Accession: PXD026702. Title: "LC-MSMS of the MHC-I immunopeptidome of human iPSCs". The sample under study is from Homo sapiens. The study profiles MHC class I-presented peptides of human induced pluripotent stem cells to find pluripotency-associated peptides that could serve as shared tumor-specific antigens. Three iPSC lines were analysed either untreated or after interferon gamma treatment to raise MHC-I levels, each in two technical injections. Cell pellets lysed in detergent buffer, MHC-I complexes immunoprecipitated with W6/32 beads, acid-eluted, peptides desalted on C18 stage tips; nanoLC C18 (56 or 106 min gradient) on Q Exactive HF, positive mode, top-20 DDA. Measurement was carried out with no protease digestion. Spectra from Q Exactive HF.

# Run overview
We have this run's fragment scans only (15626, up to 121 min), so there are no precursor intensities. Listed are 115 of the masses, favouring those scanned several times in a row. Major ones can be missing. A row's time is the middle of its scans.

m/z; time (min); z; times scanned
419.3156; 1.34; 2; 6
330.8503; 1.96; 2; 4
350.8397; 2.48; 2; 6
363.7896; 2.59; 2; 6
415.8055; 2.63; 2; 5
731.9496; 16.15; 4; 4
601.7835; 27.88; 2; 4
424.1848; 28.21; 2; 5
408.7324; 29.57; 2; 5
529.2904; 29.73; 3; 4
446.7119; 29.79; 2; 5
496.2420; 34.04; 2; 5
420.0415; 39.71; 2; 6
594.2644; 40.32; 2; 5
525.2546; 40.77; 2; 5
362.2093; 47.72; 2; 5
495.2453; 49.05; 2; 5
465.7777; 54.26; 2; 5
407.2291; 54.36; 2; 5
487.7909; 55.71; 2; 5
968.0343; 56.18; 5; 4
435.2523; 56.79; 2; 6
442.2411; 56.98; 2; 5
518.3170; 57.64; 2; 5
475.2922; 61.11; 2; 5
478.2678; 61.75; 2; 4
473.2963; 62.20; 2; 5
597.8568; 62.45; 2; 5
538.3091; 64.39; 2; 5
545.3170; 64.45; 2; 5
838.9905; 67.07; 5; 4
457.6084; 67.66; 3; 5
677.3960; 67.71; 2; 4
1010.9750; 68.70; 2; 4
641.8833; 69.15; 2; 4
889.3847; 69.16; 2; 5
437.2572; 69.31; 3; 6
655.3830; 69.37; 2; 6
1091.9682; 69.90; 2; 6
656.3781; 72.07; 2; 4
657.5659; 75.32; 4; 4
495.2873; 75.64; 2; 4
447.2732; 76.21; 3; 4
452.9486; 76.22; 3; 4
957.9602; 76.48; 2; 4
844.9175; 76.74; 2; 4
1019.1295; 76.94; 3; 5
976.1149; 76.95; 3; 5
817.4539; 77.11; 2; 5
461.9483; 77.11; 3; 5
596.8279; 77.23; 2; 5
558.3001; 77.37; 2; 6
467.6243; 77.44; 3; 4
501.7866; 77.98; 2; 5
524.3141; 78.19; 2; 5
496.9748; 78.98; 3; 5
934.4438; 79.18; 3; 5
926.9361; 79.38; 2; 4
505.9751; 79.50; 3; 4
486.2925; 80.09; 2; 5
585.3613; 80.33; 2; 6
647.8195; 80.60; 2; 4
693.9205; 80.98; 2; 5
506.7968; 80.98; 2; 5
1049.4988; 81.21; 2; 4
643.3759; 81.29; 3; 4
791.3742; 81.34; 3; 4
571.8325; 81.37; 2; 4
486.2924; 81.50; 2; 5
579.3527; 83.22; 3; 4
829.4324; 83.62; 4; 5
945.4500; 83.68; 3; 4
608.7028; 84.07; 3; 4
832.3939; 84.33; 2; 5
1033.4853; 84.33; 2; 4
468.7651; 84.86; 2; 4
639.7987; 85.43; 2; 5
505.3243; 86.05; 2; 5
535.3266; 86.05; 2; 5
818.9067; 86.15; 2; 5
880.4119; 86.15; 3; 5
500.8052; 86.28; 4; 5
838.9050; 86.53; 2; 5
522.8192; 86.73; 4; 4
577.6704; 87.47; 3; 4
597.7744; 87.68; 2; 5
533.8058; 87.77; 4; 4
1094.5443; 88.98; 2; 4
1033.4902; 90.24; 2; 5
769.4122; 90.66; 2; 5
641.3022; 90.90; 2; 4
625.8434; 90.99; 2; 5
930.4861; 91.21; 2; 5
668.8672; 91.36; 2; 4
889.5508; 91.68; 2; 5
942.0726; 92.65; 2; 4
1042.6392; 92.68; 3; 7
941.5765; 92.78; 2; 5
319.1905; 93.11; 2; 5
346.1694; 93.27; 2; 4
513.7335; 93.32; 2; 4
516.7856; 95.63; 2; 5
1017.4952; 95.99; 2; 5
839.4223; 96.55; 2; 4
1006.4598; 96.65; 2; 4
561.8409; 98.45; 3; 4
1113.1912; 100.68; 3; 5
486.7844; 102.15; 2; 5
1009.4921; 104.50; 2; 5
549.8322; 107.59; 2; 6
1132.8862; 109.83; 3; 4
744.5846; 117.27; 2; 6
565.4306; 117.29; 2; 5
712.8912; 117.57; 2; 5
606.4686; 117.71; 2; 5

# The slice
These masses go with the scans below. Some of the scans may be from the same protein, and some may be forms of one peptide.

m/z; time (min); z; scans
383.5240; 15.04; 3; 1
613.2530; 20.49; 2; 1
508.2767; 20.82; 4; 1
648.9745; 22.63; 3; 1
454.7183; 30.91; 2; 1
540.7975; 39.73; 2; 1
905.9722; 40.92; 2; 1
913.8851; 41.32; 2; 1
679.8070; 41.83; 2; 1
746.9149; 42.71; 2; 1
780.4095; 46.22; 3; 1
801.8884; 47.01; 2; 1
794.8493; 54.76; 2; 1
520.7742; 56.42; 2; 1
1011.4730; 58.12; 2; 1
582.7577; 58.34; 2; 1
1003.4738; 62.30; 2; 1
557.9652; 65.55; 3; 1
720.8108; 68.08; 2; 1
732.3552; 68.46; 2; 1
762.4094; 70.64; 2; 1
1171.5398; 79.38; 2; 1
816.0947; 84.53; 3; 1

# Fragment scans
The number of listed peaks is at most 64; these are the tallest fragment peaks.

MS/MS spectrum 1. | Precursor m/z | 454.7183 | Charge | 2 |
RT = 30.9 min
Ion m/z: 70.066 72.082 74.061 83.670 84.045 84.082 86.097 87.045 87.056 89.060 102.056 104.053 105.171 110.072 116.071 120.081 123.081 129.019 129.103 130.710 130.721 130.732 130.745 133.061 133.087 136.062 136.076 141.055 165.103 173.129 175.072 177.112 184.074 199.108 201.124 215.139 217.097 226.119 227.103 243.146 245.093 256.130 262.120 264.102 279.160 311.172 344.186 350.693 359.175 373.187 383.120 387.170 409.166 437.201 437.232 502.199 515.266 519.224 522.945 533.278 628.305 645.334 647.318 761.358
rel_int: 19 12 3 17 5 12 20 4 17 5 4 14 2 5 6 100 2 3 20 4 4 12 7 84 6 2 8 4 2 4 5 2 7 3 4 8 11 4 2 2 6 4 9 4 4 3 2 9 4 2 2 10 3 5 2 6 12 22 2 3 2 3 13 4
Peptide call: FNKPTGMN
Confidence: 98%
Other candidates: none
Fragment annotation: 70.066 = immonium P, 74.061 = immonium T, 84.082 = immonium K-NH3, 87.056 = immonium N, 104.053 = immonium M, 120.081 = immonium F, 133.061 = y1, 199.108 = internal PT, 243.146 = internal NK, 245.093 = b2-NH3, 256.130 = internal PTG, 262.120 = b2, 264.102 = y2, 373.187 = b3-NH3, 387.170 = internal PTGM, 502.199 = y5-NH3, 519.224 = y5, 628.305 = b6-NH3, 645.334 = b6, 647.318 = y6, 761.358 = y7

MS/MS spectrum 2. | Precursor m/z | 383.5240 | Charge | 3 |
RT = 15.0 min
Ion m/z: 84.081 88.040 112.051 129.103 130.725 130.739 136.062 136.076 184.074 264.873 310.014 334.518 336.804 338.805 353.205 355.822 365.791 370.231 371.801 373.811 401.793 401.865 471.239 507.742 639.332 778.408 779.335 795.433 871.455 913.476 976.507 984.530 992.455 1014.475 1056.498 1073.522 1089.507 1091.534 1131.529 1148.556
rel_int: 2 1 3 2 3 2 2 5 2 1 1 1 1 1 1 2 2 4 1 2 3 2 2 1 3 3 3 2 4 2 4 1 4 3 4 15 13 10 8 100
Peptide call: RGRPGDRYDG
Confidence: 99%
Other candidates: none
Fragment annotation: 88.040 = immonium D, 136.076 = immonium Y, 353.205 = b3-NH3, 370.231 = b3, 471.239 = b8-NH3 2+, 639.332 = b6, 778.408 = b7-NH3, 779.335 = y7, 795.433 = b7, 992.455 = y9, 1056.498 = b9-NH3, 1073.522 = b9, 1148.556 = precursor

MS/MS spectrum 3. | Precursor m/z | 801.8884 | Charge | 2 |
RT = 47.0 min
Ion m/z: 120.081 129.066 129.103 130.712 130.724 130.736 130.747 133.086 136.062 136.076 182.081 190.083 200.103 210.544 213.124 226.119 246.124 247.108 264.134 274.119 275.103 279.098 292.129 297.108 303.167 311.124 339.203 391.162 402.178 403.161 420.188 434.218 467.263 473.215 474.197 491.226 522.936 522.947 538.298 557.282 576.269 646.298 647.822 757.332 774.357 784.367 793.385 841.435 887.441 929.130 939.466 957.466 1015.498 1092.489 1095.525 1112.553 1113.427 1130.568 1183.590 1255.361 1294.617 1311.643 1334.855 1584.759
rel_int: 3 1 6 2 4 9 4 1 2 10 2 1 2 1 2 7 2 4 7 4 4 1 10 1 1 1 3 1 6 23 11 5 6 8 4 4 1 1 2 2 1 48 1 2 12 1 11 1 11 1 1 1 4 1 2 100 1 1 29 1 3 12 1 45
Peptide call: QYQAPQLQPDRMQ
Confidence: 99%
Other candidates: none
Fragment annotation: 129.066 = y1-H2O, 136.076 = immonium Y, 200.103 = internal QA, 226.119 = internal PQ, 264.134 = a2, 274.119 = b2-H2O, 275.103 = b2-NH3, 292.129 = b2, 339.203 = internal PQL, 402.178 = b3-H2O, 403.161 = b3-NH3, 420.188 = b3, 434.218 = y3, 467.263 = internal PQLQ, 473.215 = b4-H2O, 474.197 = b4-NH3, 491.226 = b4, 646.298 = y5, 757.332 = y6-NH3, 774.357 = y6, 887.441 = y7, 939.466 = b8-H2O, 1015.498 = y8, 1095.525 = y9-NH3, 1112.553 = y9, 1183.590 = y10, 1294.617 = y11-NH3, 1311.643 = y11

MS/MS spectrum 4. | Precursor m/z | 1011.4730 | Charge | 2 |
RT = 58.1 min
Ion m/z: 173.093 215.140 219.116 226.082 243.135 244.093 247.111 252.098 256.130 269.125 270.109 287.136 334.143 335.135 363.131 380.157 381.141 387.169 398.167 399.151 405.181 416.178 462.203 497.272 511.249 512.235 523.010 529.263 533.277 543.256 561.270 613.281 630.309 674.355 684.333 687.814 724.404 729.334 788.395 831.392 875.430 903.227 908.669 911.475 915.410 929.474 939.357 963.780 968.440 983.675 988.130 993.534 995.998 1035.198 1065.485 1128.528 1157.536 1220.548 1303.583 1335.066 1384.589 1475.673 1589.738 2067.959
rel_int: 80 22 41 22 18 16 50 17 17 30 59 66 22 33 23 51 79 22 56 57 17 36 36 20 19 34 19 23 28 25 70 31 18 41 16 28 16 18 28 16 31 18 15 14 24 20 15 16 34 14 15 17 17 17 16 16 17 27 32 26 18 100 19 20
Peptide call: M[+15.9949]VSAGVLNSSEETATIENGP
Confidence: 99%
Other candidates: none
Fragment annotation: 173.093 = y2, 215.140 = internal TI, 219.116 = a2, 226.082 = internal EN-H2O, 243.135 = internal IE, 244.093 = internal EN, 247.111 = b2, 269.125 = y3-H2O, 270.109 = y3-NH3, 287.136 = y3, 334.143 = b3, 387.169 = b4-H2O, 398.167 = y4-H2O, 399.151 = y4-NH3, 405.181 = b4, 416.178 = y4, 462.203 = b5, 497.272 = b6-CH4SO, 511.249 = y5-H2O, 512.235 = y5-NH3, 529.263 = y5, 533.277 = a6, 543.256 = b6-H2O, 561.270 = b6, 613.281 = y6-NH3, 630.309 = y6, 674.355 = b7, 724.404 = b8-CH4SO, 788.395 = b8, 875.430 = b9, 1220.548 = b12, 1303.583 = b13-H2O, 1475.673 = b15-H2O, 1589.738 = b16-NH3

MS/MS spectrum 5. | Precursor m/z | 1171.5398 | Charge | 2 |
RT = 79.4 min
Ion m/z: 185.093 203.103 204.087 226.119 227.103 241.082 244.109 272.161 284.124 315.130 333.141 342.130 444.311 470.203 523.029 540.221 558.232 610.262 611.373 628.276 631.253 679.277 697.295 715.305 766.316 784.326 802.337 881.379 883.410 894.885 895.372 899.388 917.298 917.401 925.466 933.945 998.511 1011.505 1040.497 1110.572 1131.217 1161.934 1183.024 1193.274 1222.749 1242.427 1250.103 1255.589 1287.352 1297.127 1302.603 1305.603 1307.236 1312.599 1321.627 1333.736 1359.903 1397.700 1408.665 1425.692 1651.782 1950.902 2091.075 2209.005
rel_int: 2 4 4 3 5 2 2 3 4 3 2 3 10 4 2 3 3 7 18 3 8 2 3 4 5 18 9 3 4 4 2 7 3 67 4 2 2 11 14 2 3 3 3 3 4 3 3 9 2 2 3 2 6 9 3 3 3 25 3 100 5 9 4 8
Peptide call: WEVPRAWDSQGIPEGWGTSSP
Confidence: 90%
Other candidates: none
Fragment annotation: 185.093 = y2-H2O, 203.103 = y2, 227.103 = internal PE, 244.109 = internal GW, 284.124 = internal PEG, 333.141 = internal GTSS, 470.203 = internal PEGW, 628.276 = internal PEGWGT, 802.337 = y8-H2O, 899.388 = y9-H2O, 917.401 = y9, 925.466 = b7, 1040.497 = b8, 1255.589 = b10, 1302.603 = y13, 1312.599 = b11, 1397.700 = a12, 1408.665 = b12-NH3, 1425.692 = b12, 1651.782 = b14, 2209.005 = b20-H2O

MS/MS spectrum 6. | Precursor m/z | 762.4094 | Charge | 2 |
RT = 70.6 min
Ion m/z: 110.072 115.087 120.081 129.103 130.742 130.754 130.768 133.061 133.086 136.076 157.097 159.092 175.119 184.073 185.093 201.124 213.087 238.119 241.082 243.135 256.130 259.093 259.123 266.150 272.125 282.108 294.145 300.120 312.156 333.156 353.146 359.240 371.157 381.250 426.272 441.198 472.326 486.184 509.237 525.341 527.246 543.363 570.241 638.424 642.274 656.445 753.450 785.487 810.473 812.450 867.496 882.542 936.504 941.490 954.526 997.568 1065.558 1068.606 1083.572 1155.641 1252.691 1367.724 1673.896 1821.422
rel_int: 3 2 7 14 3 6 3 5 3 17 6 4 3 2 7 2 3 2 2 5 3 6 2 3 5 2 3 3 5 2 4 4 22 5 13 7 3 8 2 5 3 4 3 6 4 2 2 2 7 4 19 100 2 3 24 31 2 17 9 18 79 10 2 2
Peptide call: GVDPSADPELALALR
Confidence: 99%
Other candidates: none
Fragment annotation: 129.103 = a2, 157.097 = b2, 175.119 = y1, 185.093 = internal PS, 213.087 = internal DP, 238.119 = internal PSA-H2O, 243.135 = internal EL, 256.130 = internal PSA, 272.125 = b3, 282.108 = internal DPS-H2O, 300.120 = internal DPS, 312.156 = internal VDP, 359.240 = y3, 371.157 = internal DPSA, 472.326 = y4, 509.237 = b6-H2O, 527.246 = b6, 543.363 = y5, 642.274 = b7, 656.445 = y6, 785.487 = y7, 882.542 = y8, 997.568 = y9, 1068.606 = y10, 1155.641 = y11, 1252.691 = y12, 1367.724 = y13

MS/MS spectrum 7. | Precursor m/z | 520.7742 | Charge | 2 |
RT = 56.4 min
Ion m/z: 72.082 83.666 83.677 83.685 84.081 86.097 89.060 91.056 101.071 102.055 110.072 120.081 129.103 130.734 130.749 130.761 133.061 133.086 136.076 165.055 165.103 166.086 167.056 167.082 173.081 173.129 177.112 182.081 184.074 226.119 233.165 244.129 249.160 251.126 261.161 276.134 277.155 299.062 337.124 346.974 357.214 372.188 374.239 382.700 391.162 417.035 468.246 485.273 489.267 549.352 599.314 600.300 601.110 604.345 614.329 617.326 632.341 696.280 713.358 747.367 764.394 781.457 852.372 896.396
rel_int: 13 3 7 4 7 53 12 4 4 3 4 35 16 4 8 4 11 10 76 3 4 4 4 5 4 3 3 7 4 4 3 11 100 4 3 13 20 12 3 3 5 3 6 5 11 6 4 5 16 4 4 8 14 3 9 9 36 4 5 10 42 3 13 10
Peptide call: YIFQDKIN
Confidence: 98%
Other candidates: none
Fragment annotation: 84.081 = immonium K-NH3, 86.097 = immonium L/I, 101.071 = immonium Q, 120.081 = immonium F, 133.061 = y1, 136.076 = immonium Y, 233.165 = internal IF-CO, 244.129 = internal DK, 249.160 = a2, 261.161 = internal IF, 276.134 = internal FQ, 277.155 = b2, 357.214 = y3-NH3, 372.188 = internal QDK, 374.239 = y3, 382.700 = y6 2+, 391.162 = internal FQD, 485.273 = internal QDKI, 489.267 = y4, 599.314 = y5-H2O, 600.300 = y5-NH3, 617.326 = y5, 747.367 = y6-NH3, 764.394 = y6

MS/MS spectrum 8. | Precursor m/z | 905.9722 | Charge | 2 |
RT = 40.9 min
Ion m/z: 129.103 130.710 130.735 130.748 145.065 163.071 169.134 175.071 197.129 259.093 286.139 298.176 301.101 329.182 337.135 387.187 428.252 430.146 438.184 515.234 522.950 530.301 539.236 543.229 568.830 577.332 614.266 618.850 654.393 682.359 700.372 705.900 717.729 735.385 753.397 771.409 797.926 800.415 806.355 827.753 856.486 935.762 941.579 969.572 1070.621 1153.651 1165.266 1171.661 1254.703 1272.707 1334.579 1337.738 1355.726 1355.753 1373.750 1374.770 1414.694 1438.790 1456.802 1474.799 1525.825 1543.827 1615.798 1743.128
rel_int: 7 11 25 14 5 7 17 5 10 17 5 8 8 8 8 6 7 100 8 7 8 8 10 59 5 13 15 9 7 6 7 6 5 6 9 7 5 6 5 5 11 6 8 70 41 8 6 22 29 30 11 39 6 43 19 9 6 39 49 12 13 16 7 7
Peptide call: PVTVTRTTITTTTTSSSG
Confidence: 99%
Other candidates: none
Fragment annotation: 163.071 = y2, 169.134 = a2, 175.071 = internal SS, 197.129 = b2, 298.176 = b3, 337.135 = y4, 438.184 = y5, 539.236 = y6, 577.332 = b11-H2O 2+, 654.393 = b6, 856.486 = b8, 941.579 = a9, 969.572 = b9, 1070.621 = b10, 1153.651 = b11-H2O, 1171.661 = b11, 1254.703 = b12-H2O, 1272.707 = b12, 1355.753 = b13-H2O, 1373.750 = b13, 1414.694 = y14, 1456.802 = b14-H2O, 1474.799 = b14, 1543.827 = b15-H2O

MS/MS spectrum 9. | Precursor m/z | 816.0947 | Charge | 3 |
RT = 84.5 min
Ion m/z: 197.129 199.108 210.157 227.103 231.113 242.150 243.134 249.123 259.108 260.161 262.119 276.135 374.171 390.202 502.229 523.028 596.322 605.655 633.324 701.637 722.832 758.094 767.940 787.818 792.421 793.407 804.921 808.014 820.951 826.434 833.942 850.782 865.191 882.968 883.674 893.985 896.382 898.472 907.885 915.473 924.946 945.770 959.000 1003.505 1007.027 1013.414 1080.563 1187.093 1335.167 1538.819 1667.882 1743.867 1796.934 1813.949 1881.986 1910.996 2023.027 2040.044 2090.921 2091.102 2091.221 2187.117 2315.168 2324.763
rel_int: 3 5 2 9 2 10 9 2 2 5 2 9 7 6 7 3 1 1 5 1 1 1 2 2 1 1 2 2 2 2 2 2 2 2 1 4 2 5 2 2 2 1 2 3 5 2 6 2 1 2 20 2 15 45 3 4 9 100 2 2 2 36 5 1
Peptide call: SGVYKKLTGKDVNFEFPEFQL
Confidence: 90%
Other candidates: none
Fragment annotation: 199.108 = internal PE-CO, 227.103 = internal PE, 242.150 = y2-H2O, 243.134 = y2-NH3, 260.161 = y2, 262.119 = internal NF, 276.135 = internal FQ, 374.171 = internal EFP, 390.202 = y3-NH3, 502.229 = internal PEFQ, 633.324 = y5, 833.942 = b15 2+, 898.472 = b16-H2O 2+, 1796.934 = b16-NH3, 1813.949 = b16, 1910.996 = b17, 2023.027 = b18-NH3, 2040.044 = b18, 2187.117 = b19, 2315.168 = b20

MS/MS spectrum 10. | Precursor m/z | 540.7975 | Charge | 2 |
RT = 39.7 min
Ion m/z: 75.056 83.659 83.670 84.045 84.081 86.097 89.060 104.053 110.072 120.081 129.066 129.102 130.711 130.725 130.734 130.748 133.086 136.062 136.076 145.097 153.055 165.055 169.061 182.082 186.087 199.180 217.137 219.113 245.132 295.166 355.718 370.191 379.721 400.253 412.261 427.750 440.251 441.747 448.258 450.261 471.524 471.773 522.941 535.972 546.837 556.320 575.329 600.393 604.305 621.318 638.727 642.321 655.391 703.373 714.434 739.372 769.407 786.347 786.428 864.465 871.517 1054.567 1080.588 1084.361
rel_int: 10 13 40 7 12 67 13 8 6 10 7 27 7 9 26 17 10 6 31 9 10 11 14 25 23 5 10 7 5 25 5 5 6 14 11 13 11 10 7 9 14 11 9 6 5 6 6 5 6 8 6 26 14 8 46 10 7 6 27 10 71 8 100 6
Peptide call: GQNKKVMIY
Confidence: 95%
Other candidates: none
Fragment annotation: 84.045 = immonium Q-NH3, 84.081 = immonium K-NH3, 86.097 = immonium L/I, 104.053 = immonium M, 136.076 = immonium Y, 169.061 = b2-NH3, 182.082 = y1, 186.087 = b2, 295.166 = y2, 441.747 = b8-NH3 2+, 448.258 = y7 2+, 450.261 = b8 2+, 556.320 = b5, 655.391 = b6, 769.407 = b7-NH3, 786.428 = b7, 1080.588 = precursor

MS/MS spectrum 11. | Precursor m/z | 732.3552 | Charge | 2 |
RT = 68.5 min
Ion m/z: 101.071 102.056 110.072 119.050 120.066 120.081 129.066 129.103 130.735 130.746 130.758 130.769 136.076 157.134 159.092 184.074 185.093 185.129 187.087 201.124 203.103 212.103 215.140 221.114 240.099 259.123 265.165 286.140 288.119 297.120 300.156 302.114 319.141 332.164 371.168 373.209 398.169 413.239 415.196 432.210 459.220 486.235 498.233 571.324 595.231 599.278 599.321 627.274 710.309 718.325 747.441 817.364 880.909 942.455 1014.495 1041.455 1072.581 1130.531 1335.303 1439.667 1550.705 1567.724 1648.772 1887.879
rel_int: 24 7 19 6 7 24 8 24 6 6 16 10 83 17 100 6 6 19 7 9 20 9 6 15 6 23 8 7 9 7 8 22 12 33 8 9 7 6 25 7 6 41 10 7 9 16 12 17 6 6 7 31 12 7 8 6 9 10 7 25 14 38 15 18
Peptide call: ALWDIETGQQTTT
Confidence: 99%
Other candidates: none
Fragment annotation: 101.071 = immonium Q, 102.056 = y1-H2O, 120.066 = y1, 157.134 = a2, 159.092 = immonium W, 185.129 = b2, 203.103 = y2-H2O, 221.114 = y2, 288.119 = internal ETG, 415.196 = internal LWD, 432.210 = y4-H2O, 459.220 = internal QQTT, 486.235 = b4, 571.324 = a5, 599.321 = b5, 1014.495 = b9

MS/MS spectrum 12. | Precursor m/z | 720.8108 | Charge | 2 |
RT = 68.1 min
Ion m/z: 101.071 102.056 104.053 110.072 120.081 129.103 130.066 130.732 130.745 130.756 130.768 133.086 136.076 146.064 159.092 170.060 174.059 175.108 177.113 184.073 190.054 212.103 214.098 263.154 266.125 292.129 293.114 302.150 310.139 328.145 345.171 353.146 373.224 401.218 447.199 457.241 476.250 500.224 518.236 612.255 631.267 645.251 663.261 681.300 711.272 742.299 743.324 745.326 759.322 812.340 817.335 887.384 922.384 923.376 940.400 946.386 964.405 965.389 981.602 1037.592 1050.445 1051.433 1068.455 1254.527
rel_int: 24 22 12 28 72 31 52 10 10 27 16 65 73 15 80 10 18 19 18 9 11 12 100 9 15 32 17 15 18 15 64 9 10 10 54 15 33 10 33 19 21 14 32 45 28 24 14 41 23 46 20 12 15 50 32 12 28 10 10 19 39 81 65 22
Peptide call: WWQQMYAHQY
Confidence: 99%
Other candidates: none
Fragment annotation: 101.071 = immonium Q, 104.053 = immonium M, 110.072 = immonium H, 136.076 = immonium Y, 159.092 = immonium W, 266.125 = internal HQ, 292.129 = y2-H2O, 293.114 = y2-NH3, 310.139 = y2, 345.171 = a2, 447.199 = y3, 500.224 = y4-H2O, 518.236 = y4, 612.255 = b4-NH3, 681.300 = y5, 812.340 = y6, 940.400 = y7, 1051.433 = y8-NH3, 1068.455 = y8, 1254.527 = y9

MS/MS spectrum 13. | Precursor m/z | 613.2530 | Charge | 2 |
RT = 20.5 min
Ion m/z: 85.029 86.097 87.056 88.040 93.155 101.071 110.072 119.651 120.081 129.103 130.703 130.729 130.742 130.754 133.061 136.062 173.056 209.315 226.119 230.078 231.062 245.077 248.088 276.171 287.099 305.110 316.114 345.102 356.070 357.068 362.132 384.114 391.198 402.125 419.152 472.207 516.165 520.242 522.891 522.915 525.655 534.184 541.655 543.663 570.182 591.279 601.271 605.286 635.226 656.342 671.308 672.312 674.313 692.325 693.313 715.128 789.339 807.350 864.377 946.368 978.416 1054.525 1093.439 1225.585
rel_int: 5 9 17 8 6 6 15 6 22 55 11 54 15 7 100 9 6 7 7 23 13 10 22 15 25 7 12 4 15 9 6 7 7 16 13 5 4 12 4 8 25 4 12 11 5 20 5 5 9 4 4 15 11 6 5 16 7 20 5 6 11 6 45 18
Peptide call: FKDEATDGGGDN
Confidence: 99%
Other candidates: none
Fragment annotation: 87.056 = immonium N, 88.040 = immonium D, 120.081 = immonium F, 133.061 = y1, 173.056 = internal DG, 230.078 = y2-H2O, 231.062 = y2-NH3, 245.077 = internal DE, 248.088 = y2, 276.171 = b2, 287.099 = y3-H2O, 305.110 = y3, 316.114 = internal DEA, 345.102 = y4-NH3, 362.132 = y4, 391.198 = b3, 402.125 = y5-NH3, 419.152 = y5, 516.165 = y6-H2O, 520.242 = b4, 534.184 = y6, 591.279 = b5, 635.226 = y7, 674.313 = b6-H2O, 692.325 = b6, 789.339 = b7-H2O, 807.350 = b7, 864.377 = b8, 978.416 = b10, 1093.439 = b11

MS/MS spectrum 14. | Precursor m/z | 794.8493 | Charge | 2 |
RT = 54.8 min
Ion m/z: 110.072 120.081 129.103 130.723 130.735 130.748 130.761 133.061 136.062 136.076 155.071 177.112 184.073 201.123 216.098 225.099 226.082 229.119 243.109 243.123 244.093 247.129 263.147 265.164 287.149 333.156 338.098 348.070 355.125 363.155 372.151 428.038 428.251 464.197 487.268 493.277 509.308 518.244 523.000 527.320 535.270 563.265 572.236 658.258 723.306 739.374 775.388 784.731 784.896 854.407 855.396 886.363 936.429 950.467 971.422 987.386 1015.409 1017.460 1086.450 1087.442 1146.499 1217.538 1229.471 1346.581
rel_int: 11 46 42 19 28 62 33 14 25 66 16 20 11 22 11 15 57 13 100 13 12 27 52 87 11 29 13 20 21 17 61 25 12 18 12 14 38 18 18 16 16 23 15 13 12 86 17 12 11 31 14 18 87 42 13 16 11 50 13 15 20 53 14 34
Peptide call: NQEAEYGGHDQIDL
Confidence: 99%
Other candidates: none
Fragment annotation: 110.072 = immonium H, 136.076 = immonium Y, 225.099 = b2-H2O, 226.082 = b2-NH3, 229.119 = y2-H2O, 243.109 = b2, 247.129 = y2, 355.125 = b3-NH3, 372.151 = b3, 572.236 = b5, 854.407 = y8, 1017.460 = y9, 1146.499 = y10, 1217.538 = y11, 1229.471 = b11, 1346.581 = y12

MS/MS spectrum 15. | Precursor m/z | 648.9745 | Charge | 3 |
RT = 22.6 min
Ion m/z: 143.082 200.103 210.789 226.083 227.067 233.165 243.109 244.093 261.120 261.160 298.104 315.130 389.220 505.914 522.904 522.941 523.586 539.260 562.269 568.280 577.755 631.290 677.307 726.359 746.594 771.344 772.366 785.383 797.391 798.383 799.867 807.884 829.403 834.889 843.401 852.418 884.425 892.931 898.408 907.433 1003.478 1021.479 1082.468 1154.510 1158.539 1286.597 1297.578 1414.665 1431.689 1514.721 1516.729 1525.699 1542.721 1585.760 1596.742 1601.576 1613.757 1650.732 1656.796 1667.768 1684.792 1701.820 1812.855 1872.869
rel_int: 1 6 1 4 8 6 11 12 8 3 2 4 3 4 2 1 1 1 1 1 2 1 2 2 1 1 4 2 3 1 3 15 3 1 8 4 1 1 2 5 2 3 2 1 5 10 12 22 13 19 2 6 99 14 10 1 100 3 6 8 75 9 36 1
Peptide call: LFQAHEASHHQQQAAQN
Confidence: 99%
Other candidates: none
Fragment annotation: 143.082 = internal AA, 200.103 = internal QA, 233.165 = a2, 243.109 = y2-H2O, 244.093 = y2-NH3, 261.120 = y2, 261.160 = b2, 315.130 = y3-NH3, 389.220 = b3, 726.359 = b6, 797.391 = b7, 798.383 = b14-H2O 2+, 884.425 = b8, 898.408 = b16-NH3 2+, 1003.478 = b9-H2O, 1021.479 = b9, 1158.539 = b10, 1286.597 = b11, 1414.665 = b12, 1514.721 = a13, 1525.699 = b13-NH3, 1542.721 = b13, 1585.760 = a14, 1596.742 = b14-NH3, 1613.757 = b14, 1656.796 = a15, 1667.768 = b15-NH3, 1684.792 = b15, 1812.855 = b16

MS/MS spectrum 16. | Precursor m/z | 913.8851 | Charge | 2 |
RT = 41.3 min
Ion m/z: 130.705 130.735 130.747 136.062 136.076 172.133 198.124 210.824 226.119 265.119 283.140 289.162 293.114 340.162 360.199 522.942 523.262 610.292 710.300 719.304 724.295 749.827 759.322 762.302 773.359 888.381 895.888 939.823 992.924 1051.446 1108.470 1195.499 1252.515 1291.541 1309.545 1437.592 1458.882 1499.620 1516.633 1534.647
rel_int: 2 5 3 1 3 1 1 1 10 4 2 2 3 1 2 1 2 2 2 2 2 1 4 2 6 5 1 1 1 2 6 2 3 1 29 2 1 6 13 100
Peptide call: YEPQGGSGYDYSYAGGR
Confidence: 99%
Other candidates: none
Fragment annotation: 136.076 = immonium Y, 198.124 = internal PQ-CO, 226.119 = internal PQ, 265.119 = a2, 283.140 = internal PQG, 289.162 = y3, 293.114 = b2, 340.162 = internal PQGG, 360.199 = y4, 523.262 = y5, 610.292 = y6, 710.300 = y14-H2O 2+, 719.304 = b7, 759.322 = y15-NH3 2+, 773.359 = y7, 888.381 = y8, 1051.446 = y9, 1108.470 = y10, 1195.499 = y11, 1252.515 = y12, 1291.541 = y13-H2O, 1309.545 = y13, 1437.592 = y14, 1516.633 = y15-H2O, 1534.647 = y15

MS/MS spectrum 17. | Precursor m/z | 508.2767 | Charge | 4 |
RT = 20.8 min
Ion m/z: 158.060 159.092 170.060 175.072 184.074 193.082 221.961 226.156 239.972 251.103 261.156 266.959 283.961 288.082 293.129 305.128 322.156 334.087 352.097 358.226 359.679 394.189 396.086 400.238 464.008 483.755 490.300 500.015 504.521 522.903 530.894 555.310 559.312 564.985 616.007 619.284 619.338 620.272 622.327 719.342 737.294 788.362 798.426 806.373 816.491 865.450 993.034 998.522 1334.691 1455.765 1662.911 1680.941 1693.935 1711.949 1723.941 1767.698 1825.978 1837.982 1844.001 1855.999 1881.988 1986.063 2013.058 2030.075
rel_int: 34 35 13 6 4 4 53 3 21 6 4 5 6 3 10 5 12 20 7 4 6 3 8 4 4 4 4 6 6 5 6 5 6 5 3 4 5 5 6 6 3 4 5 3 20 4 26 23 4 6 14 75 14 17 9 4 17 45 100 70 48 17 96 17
Peptide call: WYSSKRKYDTPKTKKN
Confidence: 90%
Other candidates: none
Fragment annotation: 159.092 = immonium W, 261.156 = y2, 322.156 = a2, 358.226 = y6 2+, 400.238 = y7-NH3 2+, 490.300 = y4, 816.491 = y7, 1680.941 = y14, 1825.978 = y15-H2O, 1844.001 = y15, 2030.075 = precursor

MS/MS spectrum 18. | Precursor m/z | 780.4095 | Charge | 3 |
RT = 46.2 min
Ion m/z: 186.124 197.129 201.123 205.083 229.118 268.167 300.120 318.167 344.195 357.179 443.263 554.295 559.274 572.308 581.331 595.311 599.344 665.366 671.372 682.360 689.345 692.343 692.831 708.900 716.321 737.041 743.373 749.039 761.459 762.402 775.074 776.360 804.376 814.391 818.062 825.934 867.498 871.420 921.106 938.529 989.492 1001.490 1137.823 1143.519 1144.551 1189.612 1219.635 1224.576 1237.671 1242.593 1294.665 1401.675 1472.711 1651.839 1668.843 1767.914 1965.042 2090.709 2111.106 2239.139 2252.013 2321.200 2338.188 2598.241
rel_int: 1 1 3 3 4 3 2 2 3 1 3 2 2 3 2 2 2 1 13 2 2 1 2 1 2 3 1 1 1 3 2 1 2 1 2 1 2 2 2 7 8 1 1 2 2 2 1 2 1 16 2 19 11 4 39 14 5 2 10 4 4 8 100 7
Peptide call: VETNKVPVAPDSIGKDGEKQDL
Confidence: 90%
Other candidates: none
Fragment annotation: 186.124 = internal GK, 197.129 = internal VP, 201.123 = a2, 229.118 = b2, 268.167 = internal PVA, 300.120 = internal PDS, 344.195 = internal TNK, 357.179 = y3-H2O, 443.263 = internal TNKV, 554.295 = b5-H2O, 572.308 = b5, 595.311 = y11 2+, 671.372 = b6, 689.345 = y6, 692.343 = y13-H2O 2+, 692.831 = y13-NH3 2+, 804.376 = y7, 825.934 = b16 2+, 867.498 = b8, 938.529 = b9, 989.492 = y9, 1189.612 = y11, 1219.635 = b12-H2O, 1401.675 = y13, 1472.711 = y14, 1651.839 = y16-NH3, 1668.843 = y16, 1767.914 = y17, 1965.042 = b19, 2111.106 = y20

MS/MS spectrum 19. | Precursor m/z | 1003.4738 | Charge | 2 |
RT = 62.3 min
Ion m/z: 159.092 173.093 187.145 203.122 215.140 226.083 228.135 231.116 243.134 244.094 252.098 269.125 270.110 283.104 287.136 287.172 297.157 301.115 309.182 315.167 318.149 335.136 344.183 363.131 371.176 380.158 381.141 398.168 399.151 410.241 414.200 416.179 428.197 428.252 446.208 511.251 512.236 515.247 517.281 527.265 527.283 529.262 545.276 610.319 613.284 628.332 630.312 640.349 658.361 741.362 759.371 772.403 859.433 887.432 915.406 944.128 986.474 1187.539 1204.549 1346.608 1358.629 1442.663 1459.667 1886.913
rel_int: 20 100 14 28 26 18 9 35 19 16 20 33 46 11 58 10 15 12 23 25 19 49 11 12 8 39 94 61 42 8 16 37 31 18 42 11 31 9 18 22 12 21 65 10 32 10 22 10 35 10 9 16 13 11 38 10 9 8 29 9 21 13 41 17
Compared with scan 4, the neutral mass is about 16.00 Da lighter. Recurring here: that scan's y2, y3, y4, y5 and y6. Moved by the same mass: that scan's b2 to 231.116, b3 to 318.149, b5 to 446.208, b6 to 545.276, b7 to 658.361.
Peptide call: MVSAGVLNSSEETATIENGP
Confidence: 99%
Other candidates: none
Fragment annotation: 173.093 = y2, 187.145 = internal TI-CO, 203.122 = a2, 215.140 = internal TI, 226.083 = internal EN-H2O, 228.135 = internal LN, 231.116 = b2, 243.134 = internal IE, 244.094 = internal EN, 269.125 = y3-H2O, 270.110 = y3-NH3, 283.104 = internal ENG-H2O, 287.136 = y3, 297.157 = internal LNS-H2O, 301.115 = internal ENG, 315.167 = internal LNS, 318.149 = b3, 344.183 = internal TIE, 371.176 = b4-H2O, 398.168 = y4-H2O, 399.151 = y4-NH3, 414.200 = internal IENG, 416.179 = y4, 428.197 = b5-H2O, 446.208 = b5, 511.251 = y5-H2O, 512.236 = y5-NH3, 517.281 = a6, 527.265 = b6-H2O, 529.262 = y5, 545.276 = b6, 613.284 = y6-NH3, 630.312 = y6, 640.349 = b7-H2O, 658.361 = b7, 772.403 = b8, 859.433 = b9, 1204.549 = b12, 1358.629 = b14-H2O, 1459.667 = b15-H2O

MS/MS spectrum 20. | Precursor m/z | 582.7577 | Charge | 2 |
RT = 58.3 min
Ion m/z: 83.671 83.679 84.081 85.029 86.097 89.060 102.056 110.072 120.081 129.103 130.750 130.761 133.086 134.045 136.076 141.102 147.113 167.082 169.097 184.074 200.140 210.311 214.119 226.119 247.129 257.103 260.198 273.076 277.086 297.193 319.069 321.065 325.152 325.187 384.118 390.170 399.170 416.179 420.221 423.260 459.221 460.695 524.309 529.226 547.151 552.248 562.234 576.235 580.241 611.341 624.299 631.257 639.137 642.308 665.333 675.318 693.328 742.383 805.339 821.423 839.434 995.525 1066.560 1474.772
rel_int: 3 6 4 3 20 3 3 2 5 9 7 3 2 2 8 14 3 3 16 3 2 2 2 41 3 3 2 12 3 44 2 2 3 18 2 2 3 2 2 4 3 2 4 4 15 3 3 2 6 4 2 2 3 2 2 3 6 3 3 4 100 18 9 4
Peptide call: [+42.0106]-ATQADLM[+15.9949]ELD
Confidence: 90%
Other candidates: none
Fragment annotation: 86.097 = immonium L/I, 102.056 = immonium E, 134.045 = y1, 247.129 = y2, 325.152 = b3-H2O, 529.226 = b5, 624.299 = b6-H2O, 642.308 = b6

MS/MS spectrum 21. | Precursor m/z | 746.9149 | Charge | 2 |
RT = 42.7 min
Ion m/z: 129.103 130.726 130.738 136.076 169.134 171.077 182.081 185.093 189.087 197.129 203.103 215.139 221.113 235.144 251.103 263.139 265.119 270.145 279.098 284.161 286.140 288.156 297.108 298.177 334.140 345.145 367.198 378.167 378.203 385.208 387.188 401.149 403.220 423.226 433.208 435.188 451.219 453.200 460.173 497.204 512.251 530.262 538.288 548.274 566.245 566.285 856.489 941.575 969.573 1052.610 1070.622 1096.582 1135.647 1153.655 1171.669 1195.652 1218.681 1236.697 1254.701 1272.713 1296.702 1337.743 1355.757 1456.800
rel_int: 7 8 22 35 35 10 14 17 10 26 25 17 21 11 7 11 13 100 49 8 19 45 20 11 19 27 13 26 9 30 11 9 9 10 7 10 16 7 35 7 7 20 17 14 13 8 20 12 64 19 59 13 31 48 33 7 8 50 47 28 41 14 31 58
Relative to scan 8, the neutral mass is about 318.11 Da lighter. Recurring here: that scan's b2, b3, b8, b9, b10, b11 and b12. Moved by the same mass: that scan's y14 to 1096.582 (y10 here).
Peptide call: PVTVTRTTITTTTT
Confidence: 99%
Other candidates: none
Fragment annotation: 169.134 = a2, 197.129 = b2, 203.103 = y2-H2O, 221.113 = y2, 298.177 = b3, 856.489 = b8, 941.575 = a9, 969.573 = b9, 1052.610 = b10-H2O, 1070.622 = b10, 1096.582 = y10, 1153.655 = b11-H2O, 1171.669 = b11, 1195.652 = y11, 1254.701 = b12-H2O, 1272.713 = b12, 1296.702 = y12, 1355.757 = b13-H2O

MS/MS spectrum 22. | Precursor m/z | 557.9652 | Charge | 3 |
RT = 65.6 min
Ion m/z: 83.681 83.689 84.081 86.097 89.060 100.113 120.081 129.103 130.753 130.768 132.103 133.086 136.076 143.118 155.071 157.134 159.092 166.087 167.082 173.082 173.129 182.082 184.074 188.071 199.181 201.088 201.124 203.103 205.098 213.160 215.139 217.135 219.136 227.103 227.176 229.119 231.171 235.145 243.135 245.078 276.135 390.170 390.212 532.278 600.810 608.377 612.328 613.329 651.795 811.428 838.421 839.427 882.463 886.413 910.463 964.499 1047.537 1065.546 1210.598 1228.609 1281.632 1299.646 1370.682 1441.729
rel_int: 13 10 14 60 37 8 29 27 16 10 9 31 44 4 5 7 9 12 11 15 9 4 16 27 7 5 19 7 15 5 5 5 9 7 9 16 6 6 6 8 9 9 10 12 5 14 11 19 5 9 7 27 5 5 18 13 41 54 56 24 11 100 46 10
Peptide call: LHSRNEGVATYAAAVL
Confidence: 90%
Other candidates: none
Fragment annotation: 86.097 = immonium L/I, 132.103 = y1, 136.076 = immonium Y, 213.160 = y2-H2O, 231.171 = y2, 964.499 = b9, 1047.537 = b10-H2O, 1065.546 = b10, 1210.598 = b11-H2O, 1228.609 = b11, 1281.632 = b12-H2O, 1299.646 = b12, 1370.682 = b13, 1441.729 = b14

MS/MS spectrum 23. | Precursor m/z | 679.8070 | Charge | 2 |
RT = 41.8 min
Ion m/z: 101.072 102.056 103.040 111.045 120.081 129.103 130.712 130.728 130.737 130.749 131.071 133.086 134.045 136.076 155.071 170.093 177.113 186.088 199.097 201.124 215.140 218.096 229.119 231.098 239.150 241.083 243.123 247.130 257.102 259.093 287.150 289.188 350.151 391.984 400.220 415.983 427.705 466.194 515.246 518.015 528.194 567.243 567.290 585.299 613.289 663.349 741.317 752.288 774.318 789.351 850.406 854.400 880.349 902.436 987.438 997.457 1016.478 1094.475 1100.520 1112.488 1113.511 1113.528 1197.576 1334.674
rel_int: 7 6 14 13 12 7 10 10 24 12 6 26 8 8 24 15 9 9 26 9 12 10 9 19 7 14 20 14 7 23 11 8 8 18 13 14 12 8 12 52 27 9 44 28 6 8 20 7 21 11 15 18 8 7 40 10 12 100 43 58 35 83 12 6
Peptide call: EELGRPGEEDLD
Confidence: 99%
Other candidates: none
Fragment annotation: 102.056 = a1, 134.045 = y1, 229.119 = y2-H2O, 231.098 = a2, 241.083 = b2-H2O, 247.130 = y2, 259.093 = b2, 528.194 = internal PGEED, 567.290 = b5-H2O, 585.299 = b5, 613.289 = b11 2+, 774.318 = y7, 850.406 = b8-H2O, 987.438 = y9, 997.457 = b9, 1094.475 = b10-H2O, 1100.520 = y10, 1112.488 = b10

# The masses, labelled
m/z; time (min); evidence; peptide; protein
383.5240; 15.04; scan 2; RGRPGDRYDG; HNRNPK
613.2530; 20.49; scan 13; FKDEATDGGGDN; CHD4
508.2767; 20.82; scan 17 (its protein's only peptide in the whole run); WYSSKRKYDTPKTKKN; SSR2 (rests on one peptide)
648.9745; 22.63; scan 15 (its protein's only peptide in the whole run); LFQAHEASHHQQQAAQN; VEZF1 (rests on one peptide)
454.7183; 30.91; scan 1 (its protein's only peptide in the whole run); FNKPTGMN; ZMYM4 (rests on one peptide)
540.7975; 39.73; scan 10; GQNKKVMIY; CHD4 (or a close relative)
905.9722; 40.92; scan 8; PVTVTRTTITTTTTSSSG; MYADM
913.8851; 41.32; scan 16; YEPQGGSGYDYSYAGGR; HNRNPK
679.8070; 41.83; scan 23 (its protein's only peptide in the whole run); EELGRPGEEDLD; ZMYM3 (rests on one peptide)
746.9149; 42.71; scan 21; PVTVTRTTITTTTT; MYADM
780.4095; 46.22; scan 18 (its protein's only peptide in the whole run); VETNKVPVAPDSIGKDGEKQDL; PEX13 (rests on one peptide)
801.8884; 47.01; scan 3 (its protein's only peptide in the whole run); QYQAPQLQPDRMQ; RBM38 (rests on one peptide)
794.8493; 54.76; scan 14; NQEAEYGGHDQIDL; CPSF6
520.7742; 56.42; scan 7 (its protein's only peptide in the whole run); YIFQDKIN; PPP2R2D (rests on one peptide)
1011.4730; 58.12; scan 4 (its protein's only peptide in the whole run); M[+15.9949]VSAGVLNSSEETATIENGP; ERVK-8 (rests on one peptide)
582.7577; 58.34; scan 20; [+42.0106]-ATQADLM[+15.9949]ELD; CTNNB1
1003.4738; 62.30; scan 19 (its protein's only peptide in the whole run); MVSAGVLNSSEETATIENGP; ERVK-8 (rests on one peptide)
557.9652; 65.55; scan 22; LHSRNEGVATYAAAVL; CTNNB1
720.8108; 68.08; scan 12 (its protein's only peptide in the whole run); WWQQMYAHQY; HERPUD2 (rests on one peptide)
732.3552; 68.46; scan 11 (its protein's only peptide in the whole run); ALWDIETGQQTTT; GNB1 (rests on one peptide)
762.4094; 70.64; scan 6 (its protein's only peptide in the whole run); GVDPSADPELALALR; PSMD4 (rests on one peptide)
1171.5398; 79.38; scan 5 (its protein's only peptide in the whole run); WEVPRAWDSQGIPEGWGTSSP; C19orf85 (rests on one peptide)
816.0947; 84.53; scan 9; SGVYKKLTGKDVNFEFPEFQL; RPS7

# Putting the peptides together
- Scans 2 and 16: 2 peptides of Heterogeneous nuclear ribonucleoprotein K (HNRNPK, P61978). These scans cover residues 326-335 and 361-377 of its 463 residues.
- Scans 8 and 21: 2 peptides of Myeloid-associated differentiation marker (MYADM, Q96S97). These scans cover residues 2-19 of its 322 residues.
- Scans 10 and 13: 2 peptides of Chromodomain-helicase-DNA-binding protein 4 (CHD4, Q14839). These scans cover residues 1164-1172 and 1227-1238 of its 1912 residues. 1 of the peptides could also come from a close relative.
- Scans 20 and 22: 2 peptides of Catenin beta-1 (CTNNB1, P35222). These scans cover residues 2-11 and 644-659 of its 781 residues.